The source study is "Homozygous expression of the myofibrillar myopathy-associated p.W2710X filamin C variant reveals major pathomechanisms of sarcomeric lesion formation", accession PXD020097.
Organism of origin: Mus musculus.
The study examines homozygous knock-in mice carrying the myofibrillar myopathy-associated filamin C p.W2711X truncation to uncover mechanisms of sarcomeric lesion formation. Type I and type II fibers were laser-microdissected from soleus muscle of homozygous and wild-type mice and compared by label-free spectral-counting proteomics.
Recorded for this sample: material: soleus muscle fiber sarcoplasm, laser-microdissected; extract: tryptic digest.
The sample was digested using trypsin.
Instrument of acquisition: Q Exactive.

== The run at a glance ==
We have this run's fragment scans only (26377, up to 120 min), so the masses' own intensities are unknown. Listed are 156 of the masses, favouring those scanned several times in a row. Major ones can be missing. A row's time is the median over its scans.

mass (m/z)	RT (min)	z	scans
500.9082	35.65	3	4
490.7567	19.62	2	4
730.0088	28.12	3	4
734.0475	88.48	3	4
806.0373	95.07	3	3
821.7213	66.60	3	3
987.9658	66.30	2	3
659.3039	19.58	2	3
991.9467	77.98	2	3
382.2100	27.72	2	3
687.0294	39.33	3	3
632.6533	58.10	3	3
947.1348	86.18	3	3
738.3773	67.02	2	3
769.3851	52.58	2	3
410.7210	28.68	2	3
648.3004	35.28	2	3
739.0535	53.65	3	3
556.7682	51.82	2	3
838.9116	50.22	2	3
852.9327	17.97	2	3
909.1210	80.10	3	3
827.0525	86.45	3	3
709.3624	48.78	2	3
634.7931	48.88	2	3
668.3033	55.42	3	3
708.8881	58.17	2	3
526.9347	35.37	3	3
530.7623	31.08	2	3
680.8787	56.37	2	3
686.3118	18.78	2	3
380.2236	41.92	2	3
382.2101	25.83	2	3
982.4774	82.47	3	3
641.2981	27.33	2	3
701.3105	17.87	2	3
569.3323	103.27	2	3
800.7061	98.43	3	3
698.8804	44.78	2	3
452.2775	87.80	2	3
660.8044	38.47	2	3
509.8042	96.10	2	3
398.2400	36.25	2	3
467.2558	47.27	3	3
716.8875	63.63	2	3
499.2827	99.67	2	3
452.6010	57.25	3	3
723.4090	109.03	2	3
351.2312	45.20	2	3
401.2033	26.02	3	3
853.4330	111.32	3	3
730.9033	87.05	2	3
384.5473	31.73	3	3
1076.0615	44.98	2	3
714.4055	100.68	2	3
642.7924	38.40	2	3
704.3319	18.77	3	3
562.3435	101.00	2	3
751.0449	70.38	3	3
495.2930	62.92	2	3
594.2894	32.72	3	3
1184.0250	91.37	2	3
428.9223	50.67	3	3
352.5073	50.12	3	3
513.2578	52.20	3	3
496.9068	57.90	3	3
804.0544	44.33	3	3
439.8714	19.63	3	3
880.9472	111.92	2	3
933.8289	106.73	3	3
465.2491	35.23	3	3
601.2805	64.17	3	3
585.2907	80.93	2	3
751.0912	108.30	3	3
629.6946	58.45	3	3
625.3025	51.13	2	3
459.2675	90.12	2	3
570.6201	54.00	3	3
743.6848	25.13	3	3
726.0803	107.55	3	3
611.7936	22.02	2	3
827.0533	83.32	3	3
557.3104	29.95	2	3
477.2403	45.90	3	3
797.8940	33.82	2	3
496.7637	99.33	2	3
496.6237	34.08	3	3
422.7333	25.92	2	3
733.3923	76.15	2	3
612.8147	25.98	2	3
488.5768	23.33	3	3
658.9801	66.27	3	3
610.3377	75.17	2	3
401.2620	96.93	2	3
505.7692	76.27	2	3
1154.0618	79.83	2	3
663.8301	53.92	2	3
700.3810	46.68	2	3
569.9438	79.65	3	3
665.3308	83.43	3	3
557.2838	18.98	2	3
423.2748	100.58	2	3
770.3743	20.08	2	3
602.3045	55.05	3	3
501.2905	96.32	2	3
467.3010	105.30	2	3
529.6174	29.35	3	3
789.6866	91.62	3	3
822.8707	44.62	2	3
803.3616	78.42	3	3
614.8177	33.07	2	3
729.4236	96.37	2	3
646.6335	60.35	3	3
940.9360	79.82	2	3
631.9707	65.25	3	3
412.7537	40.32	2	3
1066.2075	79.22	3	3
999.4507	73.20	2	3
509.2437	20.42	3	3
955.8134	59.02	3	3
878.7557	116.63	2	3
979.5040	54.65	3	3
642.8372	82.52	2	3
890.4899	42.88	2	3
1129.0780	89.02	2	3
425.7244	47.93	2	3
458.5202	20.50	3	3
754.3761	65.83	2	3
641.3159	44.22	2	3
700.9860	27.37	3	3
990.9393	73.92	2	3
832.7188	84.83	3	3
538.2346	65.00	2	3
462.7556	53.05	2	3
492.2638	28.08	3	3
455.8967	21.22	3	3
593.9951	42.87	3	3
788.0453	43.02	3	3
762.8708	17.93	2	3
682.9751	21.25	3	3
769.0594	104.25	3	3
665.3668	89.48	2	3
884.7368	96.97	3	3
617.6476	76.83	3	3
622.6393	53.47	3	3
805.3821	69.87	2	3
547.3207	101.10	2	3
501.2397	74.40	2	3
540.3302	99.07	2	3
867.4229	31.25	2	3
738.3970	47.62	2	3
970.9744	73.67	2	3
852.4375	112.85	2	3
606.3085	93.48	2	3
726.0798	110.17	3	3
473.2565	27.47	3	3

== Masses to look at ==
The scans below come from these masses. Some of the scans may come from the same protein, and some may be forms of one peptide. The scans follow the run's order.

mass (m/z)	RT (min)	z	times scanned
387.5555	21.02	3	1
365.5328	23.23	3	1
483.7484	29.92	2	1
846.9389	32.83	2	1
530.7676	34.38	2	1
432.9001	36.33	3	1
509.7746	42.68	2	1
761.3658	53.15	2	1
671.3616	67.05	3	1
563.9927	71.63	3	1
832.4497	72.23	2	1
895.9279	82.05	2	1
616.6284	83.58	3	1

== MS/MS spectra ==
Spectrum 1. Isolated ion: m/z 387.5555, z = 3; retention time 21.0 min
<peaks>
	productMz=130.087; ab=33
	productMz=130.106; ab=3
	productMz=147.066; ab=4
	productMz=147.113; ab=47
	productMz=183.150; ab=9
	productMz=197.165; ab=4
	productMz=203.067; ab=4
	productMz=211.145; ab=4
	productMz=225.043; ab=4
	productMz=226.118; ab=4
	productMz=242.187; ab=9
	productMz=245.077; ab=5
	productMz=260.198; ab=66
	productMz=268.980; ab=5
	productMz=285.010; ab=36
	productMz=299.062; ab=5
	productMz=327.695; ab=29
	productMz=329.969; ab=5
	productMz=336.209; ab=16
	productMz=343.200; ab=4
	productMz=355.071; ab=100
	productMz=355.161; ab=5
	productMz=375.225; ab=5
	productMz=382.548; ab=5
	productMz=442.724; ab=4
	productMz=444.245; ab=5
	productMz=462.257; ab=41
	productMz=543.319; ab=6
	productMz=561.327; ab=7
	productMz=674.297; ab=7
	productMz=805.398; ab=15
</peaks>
Assignments: 147.11 y1 +K; 260.20 y2 +L; 375.23 y3 +D; 462.26 y4 +S; 561.33 y5 +V; 805.40 y7 +DE; 130.09 y1-NH3; 242.19 y2-H2O; 444.25 y4-H2O; 543.32 y5-H2O; 211.15 b2-NH3; 442.72 b8-NH3²⁺; 203.07 int SD; 245.08 int DE; 343.20 int VKD
Possible sequences: {"KVKDEVSDLK": "99%"}
From: Nebulin (Neb, A0A571BF46)

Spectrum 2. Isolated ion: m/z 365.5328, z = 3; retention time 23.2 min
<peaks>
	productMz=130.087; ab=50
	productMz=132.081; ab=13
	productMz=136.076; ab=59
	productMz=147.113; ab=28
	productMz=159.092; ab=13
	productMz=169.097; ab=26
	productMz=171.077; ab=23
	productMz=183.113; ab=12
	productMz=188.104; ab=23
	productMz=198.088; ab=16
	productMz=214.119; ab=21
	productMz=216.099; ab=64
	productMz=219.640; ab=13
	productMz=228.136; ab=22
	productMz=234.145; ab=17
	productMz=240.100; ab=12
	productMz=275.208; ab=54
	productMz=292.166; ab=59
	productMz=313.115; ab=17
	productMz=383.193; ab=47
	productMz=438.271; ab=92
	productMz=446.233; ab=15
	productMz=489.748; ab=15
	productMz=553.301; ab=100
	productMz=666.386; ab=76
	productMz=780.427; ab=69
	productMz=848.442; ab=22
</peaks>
Assignments: 147.11 y1 +K; 275.21 y2 +K; 438.27 y3 +Y; 219.64 y3²⁺; 553.30 y4 +D; 666.39 y5 +L; 780.43 y6 +N; 214.12 b2 +VN; 130.09 y1-NH3; 489.75 y8-NH3²⁺; 188.10 int NT-CO; 198.09 int NT-H2O; 216.10 int NT; 228.14 int NL; 292.17 int YK; 136.08 imm Y
Possible sequences: {"VNTNLDYKK": "99%"}
From: Nebulin (Neb, A0A571BF46)

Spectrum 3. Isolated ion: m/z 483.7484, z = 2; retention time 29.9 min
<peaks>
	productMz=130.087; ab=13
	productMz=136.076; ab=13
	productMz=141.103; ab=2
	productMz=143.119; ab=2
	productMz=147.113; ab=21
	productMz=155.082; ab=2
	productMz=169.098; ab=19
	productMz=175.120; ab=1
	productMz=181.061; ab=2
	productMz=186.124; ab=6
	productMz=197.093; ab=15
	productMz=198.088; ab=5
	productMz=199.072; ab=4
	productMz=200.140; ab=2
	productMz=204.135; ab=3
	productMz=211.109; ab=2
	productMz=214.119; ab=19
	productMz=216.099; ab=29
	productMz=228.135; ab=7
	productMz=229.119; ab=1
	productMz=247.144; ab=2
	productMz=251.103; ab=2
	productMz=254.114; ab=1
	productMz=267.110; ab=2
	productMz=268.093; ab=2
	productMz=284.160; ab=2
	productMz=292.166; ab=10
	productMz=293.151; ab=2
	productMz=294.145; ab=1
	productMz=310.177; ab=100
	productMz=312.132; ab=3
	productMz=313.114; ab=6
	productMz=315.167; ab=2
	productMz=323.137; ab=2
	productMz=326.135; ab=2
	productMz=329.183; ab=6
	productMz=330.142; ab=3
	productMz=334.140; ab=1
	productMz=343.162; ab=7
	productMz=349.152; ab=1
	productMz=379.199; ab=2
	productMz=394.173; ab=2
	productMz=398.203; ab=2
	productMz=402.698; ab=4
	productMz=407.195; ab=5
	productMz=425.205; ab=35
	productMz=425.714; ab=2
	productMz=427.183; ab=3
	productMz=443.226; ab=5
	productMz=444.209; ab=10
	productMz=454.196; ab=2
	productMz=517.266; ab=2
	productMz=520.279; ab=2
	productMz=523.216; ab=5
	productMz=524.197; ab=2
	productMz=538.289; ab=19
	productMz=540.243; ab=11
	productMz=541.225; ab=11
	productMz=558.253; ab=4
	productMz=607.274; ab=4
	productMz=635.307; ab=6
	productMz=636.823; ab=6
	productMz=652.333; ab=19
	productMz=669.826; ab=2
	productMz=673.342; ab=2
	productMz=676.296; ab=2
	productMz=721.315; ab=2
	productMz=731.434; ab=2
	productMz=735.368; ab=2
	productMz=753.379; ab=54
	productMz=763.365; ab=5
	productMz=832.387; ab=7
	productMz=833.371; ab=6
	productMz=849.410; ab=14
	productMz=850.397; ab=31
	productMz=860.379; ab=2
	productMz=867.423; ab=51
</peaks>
Compared with scan 2, the neutral mass is about 128.09 Da lighter. Recurring here: scan 2's b2 and y1. Moved by the same mass: that scan's y3 to 310.18 (y2 here), y4 to 425.21 (y3 here), y5 to 538.29 (y4 here), y6 to 652.33 (y5 here).
Assignments: 147.11 y1 +K; 310.18 y2 +Y; 425.21 y3 +D; 538.29 y4 +L; 652.33 y5 +N; 753.38 y6 +T; 867.42 y7 +N; 214.12 b2 +VN; 315.17 b3 +T; 130.09 y1-NH3; 292.17 y2-H2O; 293.15 y2-NH3; 407.20 y3-H2O; 520.28 y4-H2O; 635.31 y5-NH3; 735.37 y6-H2O; 849.41 y7-H2O; 850.40 y7-NH3; 197.09 b2-NH3; 186.12 a2; 198.09 int NT-H2O; 200.14 int NL-CO; 216.10 int NT; 228.14 int NL; 229.12 int LD; 312.13 int NTN-H2O; 329.18 int TNL; 330.14 int NTN; 343.16 int NLD; 443.23 int NTNL; 444.21 int TNLD; 136.08 imm Y
Possible sequences: {"VNTNLDYK": "99%"}
From: Nebulin (Neb, A0A571BF46)

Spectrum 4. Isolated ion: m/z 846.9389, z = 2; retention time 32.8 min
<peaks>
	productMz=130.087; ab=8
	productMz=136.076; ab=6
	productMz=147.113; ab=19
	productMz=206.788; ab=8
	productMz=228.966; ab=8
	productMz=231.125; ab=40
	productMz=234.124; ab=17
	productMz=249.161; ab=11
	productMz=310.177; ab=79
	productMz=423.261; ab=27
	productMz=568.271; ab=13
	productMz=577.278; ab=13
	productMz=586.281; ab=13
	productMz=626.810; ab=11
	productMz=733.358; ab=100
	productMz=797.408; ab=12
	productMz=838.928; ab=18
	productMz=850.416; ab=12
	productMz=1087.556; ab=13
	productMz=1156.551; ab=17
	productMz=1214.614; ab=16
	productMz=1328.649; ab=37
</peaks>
Assignments: 147.11 y1 +K; 310.18 y2 +Y; 423.26 y3 +L; 1214.61 y10; 1328.65 y11 +N; 733.36 y12²⁺ +H; 797.41 y13²⁺ +K; 850.42 b7; 586.28 b10²⁺ +FSS; 130.09 y1-NH3; 577.28 b10-H2O²⁺; 626.81 b11-H2O²⁺; 136.08 imm Y
Possible sequences: {"VKHNQENFSSVLYK": "99%"}
From: Nebulin (Neb, A0A571BF46)

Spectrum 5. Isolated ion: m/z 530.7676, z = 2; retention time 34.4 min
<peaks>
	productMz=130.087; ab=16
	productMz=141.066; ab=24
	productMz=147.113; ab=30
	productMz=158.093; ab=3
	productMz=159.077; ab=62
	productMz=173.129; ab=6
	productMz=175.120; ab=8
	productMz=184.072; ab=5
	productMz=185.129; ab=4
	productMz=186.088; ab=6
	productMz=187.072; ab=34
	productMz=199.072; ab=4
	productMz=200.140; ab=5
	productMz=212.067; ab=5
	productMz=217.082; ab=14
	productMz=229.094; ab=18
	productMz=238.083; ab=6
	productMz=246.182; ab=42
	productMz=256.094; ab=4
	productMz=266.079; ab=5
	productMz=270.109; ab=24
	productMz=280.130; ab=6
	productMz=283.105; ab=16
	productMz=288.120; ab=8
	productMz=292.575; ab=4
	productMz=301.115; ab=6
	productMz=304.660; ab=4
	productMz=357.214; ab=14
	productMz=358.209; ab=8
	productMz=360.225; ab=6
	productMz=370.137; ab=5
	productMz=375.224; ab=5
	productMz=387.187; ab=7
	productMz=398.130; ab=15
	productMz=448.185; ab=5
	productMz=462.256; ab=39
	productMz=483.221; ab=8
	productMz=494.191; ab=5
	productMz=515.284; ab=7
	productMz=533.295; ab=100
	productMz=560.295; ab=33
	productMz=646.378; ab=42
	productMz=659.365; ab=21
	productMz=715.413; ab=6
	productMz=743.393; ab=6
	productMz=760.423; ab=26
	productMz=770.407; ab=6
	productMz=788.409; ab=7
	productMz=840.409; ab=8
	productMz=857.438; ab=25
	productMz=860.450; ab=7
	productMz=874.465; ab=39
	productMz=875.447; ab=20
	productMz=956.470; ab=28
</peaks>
Assignments: 147.11 y1 +K; 246.18 y2 +V; 375.22 y3 +E; 462.26 y4 +S; 533.30 y5 +A; 646.38 y6 +L; 760.42 y7 +N; 874.47 y8 +N; 187.07 b2 +DA; 301.12 b3 +N; 130.09 y1-NH3; 357.21 y3-H2O; 515.28 y5-H2O; 743.39 y7-NH3; 857.44 y8-NH3; 283.11 b3-H2O; 398.13 b4-NH3; 159.08 a2; 158.09 int AN-CO; 185.13 int LA; 186.09 int AN; 199.07 int SE-H2O; 217.08 int SE; 229.09 int NN; 270.11 int ASE-H2O; 288.12 int ASE; 387.19 int ASEV
Possible sequences: {"DANNLASEVK": "99%"}
From: Nebulin (Neb, A0A571BF46)

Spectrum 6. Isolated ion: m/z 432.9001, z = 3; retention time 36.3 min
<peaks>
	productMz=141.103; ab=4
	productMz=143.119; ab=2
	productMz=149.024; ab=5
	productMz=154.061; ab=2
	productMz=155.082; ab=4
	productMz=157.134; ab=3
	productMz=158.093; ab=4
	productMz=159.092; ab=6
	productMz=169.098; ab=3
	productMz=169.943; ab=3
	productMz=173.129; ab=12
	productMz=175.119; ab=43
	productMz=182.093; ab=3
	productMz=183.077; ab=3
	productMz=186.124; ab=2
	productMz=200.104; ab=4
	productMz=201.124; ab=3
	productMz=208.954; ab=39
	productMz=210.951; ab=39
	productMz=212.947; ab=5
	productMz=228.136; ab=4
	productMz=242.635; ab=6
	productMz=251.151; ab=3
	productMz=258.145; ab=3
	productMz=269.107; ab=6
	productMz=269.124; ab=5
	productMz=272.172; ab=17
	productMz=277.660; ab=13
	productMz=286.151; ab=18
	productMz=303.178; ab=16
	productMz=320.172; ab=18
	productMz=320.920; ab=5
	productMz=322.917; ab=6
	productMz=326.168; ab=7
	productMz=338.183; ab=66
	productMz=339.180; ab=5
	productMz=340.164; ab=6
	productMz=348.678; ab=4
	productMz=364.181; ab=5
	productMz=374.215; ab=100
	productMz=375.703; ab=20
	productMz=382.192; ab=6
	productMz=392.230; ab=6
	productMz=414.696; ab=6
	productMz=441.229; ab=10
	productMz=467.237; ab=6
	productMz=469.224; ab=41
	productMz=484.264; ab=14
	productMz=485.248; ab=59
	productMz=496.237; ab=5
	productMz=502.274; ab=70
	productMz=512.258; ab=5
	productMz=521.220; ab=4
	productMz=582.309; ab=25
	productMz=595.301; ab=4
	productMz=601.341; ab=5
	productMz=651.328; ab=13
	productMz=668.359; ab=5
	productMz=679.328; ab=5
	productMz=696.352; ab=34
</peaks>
Assignments: 175.12 y1 +R; 303.18 y2 +Q; 374.22 y3 +A; 502.27 y4 +Q; 601.34 y5 +V; 201.12 b2 +SL; 338.18 b3 +H; 469.22 b4 +M; 582.31 b5 +I; 696.35 b6 +N; 348.68 b6²⁺; 158.09 y1-NH3; 286.15 y2-NH3; 484.26 y4-H2O; 485.25 y4-NH3; 320.17 b3-H2O; 679.33 b6-NH3; 340.16 b6-NH3²⁺; 173.13 a2; 441.23 a4; 668.36 a6; 200.10 int QA; 228.14 int IN; 251.15 int LH; 269.11 int HM; 382.19 int LHM; 496.24 int HMIN
Possible sequences: {"SLHMINVQAQR": "99%"}
From: Nebulin (Neb, A0A571BF46)

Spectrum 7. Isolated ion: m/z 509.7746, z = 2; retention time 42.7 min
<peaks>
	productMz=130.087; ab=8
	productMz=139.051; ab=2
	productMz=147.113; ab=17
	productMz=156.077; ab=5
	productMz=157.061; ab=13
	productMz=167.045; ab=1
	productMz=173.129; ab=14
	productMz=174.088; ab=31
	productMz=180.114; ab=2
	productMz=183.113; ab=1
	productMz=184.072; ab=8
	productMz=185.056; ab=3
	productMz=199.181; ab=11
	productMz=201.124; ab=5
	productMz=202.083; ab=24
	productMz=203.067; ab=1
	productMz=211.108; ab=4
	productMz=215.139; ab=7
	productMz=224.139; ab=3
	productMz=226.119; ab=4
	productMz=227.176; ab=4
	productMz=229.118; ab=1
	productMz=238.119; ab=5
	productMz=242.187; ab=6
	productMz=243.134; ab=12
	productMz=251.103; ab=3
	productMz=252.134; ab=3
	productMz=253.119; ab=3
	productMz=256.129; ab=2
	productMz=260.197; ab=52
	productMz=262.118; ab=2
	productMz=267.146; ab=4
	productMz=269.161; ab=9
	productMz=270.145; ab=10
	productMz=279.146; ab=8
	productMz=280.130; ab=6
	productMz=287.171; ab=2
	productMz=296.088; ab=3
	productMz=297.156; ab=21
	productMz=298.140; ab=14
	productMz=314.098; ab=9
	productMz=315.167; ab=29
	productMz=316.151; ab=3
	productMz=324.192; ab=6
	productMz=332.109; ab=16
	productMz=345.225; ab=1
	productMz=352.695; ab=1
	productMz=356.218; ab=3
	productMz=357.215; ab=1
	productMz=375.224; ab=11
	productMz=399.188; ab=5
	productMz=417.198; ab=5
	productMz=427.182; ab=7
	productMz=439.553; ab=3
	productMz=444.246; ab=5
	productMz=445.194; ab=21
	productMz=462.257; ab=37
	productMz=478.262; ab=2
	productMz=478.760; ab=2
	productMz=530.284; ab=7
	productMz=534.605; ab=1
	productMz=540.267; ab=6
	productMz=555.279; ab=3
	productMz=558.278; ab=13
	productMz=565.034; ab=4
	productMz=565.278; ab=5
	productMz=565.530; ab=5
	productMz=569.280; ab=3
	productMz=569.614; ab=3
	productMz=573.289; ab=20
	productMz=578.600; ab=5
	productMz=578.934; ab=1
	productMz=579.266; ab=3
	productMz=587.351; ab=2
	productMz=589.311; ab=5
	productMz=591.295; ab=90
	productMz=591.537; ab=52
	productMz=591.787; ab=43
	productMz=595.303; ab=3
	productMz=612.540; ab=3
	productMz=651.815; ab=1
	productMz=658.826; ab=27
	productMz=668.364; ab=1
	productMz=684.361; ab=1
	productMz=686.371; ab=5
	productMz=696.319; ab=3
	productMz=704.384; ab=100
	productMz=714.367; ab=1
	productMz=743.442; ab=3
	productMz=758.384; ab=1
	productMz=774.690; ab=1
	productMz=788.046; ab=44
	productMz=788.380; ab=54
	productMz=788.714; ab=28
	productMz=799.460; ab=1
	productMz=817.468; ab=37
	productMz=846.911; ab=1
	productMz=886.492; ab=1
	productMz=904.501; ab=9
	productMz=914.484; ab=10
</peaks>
Assignments: 147.11 y1 +K; 260.20 y2 +L; 375.22 y3 +D; 462.26 y4 +S; 591.30 y5 +E; 704.38 y6 +I; 352.70 y6²⁺; 817.47 y7 +L; 904.50 y8 +S; 202.08 b2 +NS; 315.17 b3 +L; 130.09 y1-NH3; 242.19 y2-H2O; 357.22 y3-H2O; 444.25 y4-H2O; 573.29 y5-H2O; 686.37 y6-H2O; 799.46 y7-H2O; 886.49 y8-H2O; 184.07 b2-H2O; 185.06 b2-NH3; 297.16 b3-H2O; 298.14 b3-NH3; 540.27 b5-NH3; 174.09 a2; 287.17 a3; 173.13 int SL-CO; 183.11 int SL-H2O; 199.18 int LI-CO; 201.12 int SL; 203.07 int SD; 215.14 int IE-CO; 227.18 int LI; 229.12 int DL; 243.13 int IE; 314.10 int ESD-H2O; 316.15 int SDL; 332.11 int ESD; 356.22 int LIE; 445.19 int IESD
Possible sequences: {"NSLIESDLK": "99%"}
From: Nebulin (Neb, A0A571BF46)

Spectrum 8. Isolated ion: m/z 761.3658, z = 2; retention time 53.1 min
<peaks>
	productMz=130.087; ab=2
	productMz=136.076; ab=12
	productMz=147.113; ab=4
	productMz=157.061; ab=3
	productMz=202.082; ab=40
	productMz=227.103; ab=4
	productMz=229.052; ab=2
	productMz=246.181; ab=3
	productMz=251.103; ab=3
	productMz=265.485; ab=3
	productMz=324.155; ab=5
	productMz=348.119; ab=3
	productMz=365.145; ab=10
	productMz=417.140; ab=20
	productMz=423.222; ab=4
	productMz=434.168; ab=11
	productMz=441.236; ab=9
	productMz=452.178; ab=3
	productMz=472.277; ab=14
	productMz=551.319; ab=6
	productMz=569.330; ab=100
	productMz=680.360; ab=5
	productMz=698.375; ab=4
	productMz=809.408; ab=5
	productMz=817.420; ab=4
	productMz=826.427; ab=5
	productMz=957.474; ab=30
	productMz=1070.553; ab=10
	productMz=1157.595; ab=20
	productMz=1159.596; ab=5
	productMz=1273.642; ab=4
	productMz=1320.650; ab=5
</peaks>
Assignments: 147.11 y1 +K; 246.18 y2 +V; 472.28 y4 +PE; 569.33 y5 +P; 698.38 y6 +E; 826.43 y7 +Q; 957.47 y8 +M; 1070.55 y9 +I; 1157.60 y10 +S; 1320.65 y11 +Y; 202.08 b2 +SN; 365.15 b3 +Y; 452.18 b4 +S; 130.09 y1-NH3; 551.32 y5-H2O; 680.36 y6-H2O; 809.41 y7-NH3; 348.12 b3-NH3; 434.17 b4-H2O; 227.10 int EP; 251.10 int YS; 324.16 int EPP; 423.22 int PPEV; 136.08 imm Y
Possible sequences: {"SNYSIMQEPPEVK": "99%"}
From: Nebulin (Neb, A0A571BF46)

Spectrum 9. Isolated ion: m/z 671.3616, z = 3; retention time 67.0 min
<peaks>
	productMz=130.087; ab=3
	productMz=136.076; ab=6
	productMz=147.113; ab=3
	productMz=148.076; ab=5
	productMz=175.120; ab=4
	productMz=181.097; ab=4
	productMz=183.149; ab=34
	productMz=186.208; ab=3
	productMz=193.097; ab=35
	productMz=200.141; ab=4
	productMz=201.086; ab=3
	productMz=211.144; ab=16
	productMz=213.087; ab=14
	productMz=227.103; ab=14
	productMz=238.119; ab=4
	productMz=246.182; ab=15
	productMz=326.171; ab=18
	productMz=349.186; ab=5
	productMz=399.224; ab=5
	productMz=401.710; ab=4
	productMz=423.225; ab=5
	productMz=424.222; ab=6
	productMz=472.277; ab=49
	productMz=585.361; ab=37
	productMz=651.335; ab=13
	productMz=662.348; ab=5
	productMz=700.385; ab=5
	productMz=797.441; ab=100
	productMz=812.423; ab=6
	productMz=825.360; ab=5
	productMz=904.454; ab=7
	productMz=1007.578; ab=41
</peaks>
Assignments: 147.11 y1 +K; 246.18 y2 +V; 472.28 y4 +PE; 585.36 y5 +L; 700.39 y6 +D; 797.44 y7 +P; 399.22 y7²⁺; 1007.58 y9 +PI; 349.19 b2 +[+57.0215]-YK; 662.35 b5 +EAI; 424.22 b7²⁺ +GQ; 904.45 b8 +G; 130.09 y1-NH3; 193.10 a1; 183.15 int PI-CO; 201.09 int EA; 211.14 int PI; 213.09 int PD; 227.10 int PE; 326.17 int IPD; 423.23 int PIPD; 651.34 int PDLPEV; 136.08 imm Y
Possible sequences: {"[+57.0215]-YKEAIGQGTPIPDLPEVK": "60%", "YK[+57.0215]EAIGQGTPIPDLPEVK": "10%"}
The fragments leave the site open.
From: Nebulin (Neb, A0A571BF46), if the peptide is right

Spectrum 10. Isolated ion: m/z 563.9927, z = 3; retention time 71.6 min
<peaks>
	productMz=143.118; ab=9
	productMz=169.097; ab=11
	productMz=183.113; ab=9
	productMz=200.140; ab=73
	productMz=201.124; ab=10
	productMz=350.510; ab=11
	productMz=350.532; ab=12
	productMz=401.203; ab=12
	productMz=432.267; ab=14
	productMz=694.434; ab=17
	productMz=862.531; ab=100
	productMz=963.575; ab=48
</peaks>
Assignments: 694.43 y5; 862.53 y7 +PA; 963.58 y8 +T; 200.14 a2; 169.10 int PA; 183.11 int VT-H2O; 201.12 int VT; 401.20 int TGLE
Possible sequences: {"NLTGLEVTPALLH[+57.0215]VR": "35%"}
From: Nebulin (Neb, A0A571BF46), if the peptide is right

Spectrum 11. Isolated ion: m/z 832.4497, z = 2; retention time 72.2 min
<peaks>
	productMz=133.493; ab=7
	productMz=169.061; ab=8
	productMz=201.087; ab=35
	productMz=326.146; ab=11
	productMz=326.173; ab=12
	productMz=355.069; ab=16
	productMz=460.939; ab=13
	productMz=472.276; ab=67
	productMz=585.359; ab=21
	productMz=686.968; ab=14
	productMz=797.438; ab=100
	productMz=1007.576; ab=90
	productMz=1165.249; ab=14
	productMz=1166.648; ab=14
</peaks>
Assignments: 472.28 y4; 585.36 y5 +L; 797.44 y7 +PD; 1007.58 y9 +PI; 201.09 b2 +EA; 326.17 int IPD
Possible sequences: {"EAIGQGTPIPDLPEVK": "90%"}
From: Nebulin (Neb, A0A571BF46)

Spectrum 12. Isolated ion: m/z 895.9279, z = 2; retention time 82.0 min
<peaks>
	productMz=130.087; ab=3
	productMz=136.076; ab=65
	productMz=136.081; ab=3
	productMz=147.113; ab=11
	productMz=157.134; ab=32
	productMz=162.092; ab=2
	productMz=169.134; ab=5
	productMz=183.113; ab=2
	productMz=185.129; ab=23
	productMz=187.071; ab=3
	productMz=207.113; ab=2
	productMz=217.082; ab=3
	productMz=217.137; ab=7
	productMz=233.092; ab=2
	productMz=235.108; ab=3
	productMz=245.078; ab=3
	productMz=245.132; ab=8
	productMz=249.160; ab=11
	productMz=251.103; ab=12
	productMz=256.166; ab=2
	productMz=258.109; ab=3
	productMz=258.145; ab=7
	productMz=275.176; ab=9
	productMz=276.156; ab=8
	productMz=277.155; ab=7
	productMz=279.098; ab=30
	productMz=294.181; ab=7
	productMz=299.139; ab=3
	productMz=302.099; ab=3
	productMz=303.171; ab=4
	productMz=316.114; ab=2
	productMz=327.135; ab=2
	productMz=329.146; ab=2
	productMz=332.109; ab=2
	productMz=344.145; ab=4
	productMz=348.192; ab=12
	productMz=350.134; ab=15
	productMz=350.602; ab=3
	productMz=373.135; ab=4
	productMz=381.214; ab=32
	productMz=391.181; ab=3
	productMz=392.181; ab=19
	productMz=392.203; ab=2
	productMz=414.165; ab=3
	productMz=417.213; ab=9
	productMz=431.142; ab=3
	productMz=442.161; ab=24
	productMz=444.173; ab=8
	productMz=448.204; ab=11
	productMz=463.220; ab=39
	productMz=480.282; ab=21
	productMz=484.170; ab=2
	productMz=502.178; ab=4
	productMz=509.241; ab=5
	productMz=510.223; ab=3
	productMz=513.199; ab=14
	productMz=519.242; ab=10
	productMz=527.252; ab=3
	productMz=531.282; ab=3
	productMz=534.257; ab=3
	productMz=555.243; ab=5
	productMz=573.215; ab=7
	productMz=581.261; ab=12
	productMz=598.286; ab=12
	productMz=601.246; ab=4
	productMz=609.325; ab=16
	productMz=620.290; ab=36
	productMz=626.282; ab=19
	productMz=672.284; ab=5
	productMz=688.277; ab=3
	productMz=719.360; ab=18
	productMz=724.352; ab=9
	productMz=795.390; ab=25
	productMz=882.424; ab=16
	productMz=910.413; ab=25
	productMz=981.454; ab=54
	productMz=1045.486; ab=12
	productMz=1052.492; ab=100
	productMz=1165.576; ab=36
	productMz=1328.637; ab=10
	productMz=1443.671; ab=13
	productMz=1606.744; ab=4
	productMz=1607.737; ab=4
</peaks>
Assignments: 147.11 y1 +K; 294.18 y2 +F; 381.21 y3 +S; 480.28 y4 +V; 609.33 y5 +E; 724.35 y6 +D; 795.39 y7 +A; 910.41 y8 +D; 981.45 y9 +A; 1052.49 y10 +A; 1165.58 y11 +I; 1328.64 y12 +Y; 1443.67 y13 +D; 185.13 b2 +AI; 348.19 b3 +Y; 463.22 b4 +D; 626.28 b5 +Y; 130.09 y1-NH3; 277.16 y2-NH3; 157.13 a2; 598.29 a5; 187.07 int AD; 207.11 int SF-CO; 217.08 int DE-CO; 235.11 int SF; 245.08 int DE; 251.10 int YD-CO; 256.17 int IAA; 258.11 int AAD; 279.10 int YD; 302.10 int DAD; 316.11 int ADE; 329.15 int AADA; 344.15 int DEV; 373.14 int ADAD; 392.18 int IYD; 431.14 int DADE; 442.16 int YDY; 555.24 int IYDY; 136.08 imm Y
Possible sequences: {"AIYDYIAADADEVSFK": "99%"}
From: Nebulin (Neb, A0A571BF46)

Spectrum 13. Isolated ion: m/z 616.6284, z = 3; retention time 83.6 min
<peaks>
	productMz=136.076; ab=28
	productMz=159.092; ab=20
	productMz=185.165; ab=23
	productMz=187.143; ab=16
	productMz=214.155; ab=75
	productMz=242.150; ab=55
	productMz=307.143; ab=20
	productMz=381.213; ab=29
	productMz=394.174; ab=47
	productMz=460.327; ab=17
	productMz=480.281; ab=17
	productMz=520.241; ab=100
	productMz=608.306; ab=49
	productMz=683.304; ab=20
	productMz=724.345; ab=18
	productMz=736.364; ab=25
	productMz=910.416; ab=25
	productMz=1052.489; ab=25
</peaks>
Relative to scan 12, this peptide measures about 57.02 Da heavier. The peaks in common include that scan's y3, y4, y6, y8 and y10. Shifted by that mass: that scan's b2 to 242.15, b4 to 520.24, b5 to 683.30.
Assignments: 381.21 y3 +SFK; 480.28 y4 +V; 724.35 y6 +DE; 910.42 y8 +DA; 1052.49 y10 +AA; 242.15 b2 +[+57.0215]-AI; 520.24 b4 +YD; 683.30 b5 +Y; 214.16 a2; 136.08 imm Y
Possible sequences: {"[+57.0215]-AIYDYIAADADEVSFK": "75%"}
From: Nebulin (Neb, A0A571BF46), if the peptide is right

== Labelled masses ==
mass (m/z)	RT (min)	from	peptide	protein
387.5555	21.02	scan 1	KVKDEVSDLK	Neb
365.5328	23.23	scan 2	VNTNLDYKK	Neb
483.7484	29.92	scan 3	VNTNLDYK	Neb
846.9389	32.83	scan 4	VKHNQENFSSVLYK	Neb
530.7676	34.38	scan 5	DANNLASEVK	Neb
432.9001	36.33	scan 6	SLHMINVQAQR	Neb
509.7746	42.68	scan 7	NSLIESDLK	Neb
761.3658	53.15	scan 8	SNYSIMQEPPEVK	Neb
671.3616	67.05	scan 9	[+57.0215]-YKEAIGQGTPIPDLPEVK (uncertain)	Neb, if the peptide is right
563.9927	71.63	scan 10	NLTGLEVTPALLH[+57.0215]VR (only a guess)	Neb, if the peptide is right
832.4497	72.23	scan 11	EAIGQGTPIPDLPEVK	Neb
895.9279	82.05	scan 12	AIYDYIAADADEVSFK	Neb
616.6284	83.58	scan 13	[+57.0215]-AIYDYIAADADEVSFK (uncertain)	Neb, if the peptide is right

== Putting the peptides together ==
- Scans 1, 2, 3, 4, 5, 6, 7, 8, 11 and 12: 10 peptides of Nebulin (Neb, A0A571BF46). These scans cover residues 6226-6235, 6265-6273, 6332-6340, 6424-6436, 6546-6555, 6911-6926, 7052-7065, 7339-7349 and 7436-7451 of its 7488 residues. Scans 9, 10 and 13 may belong here too.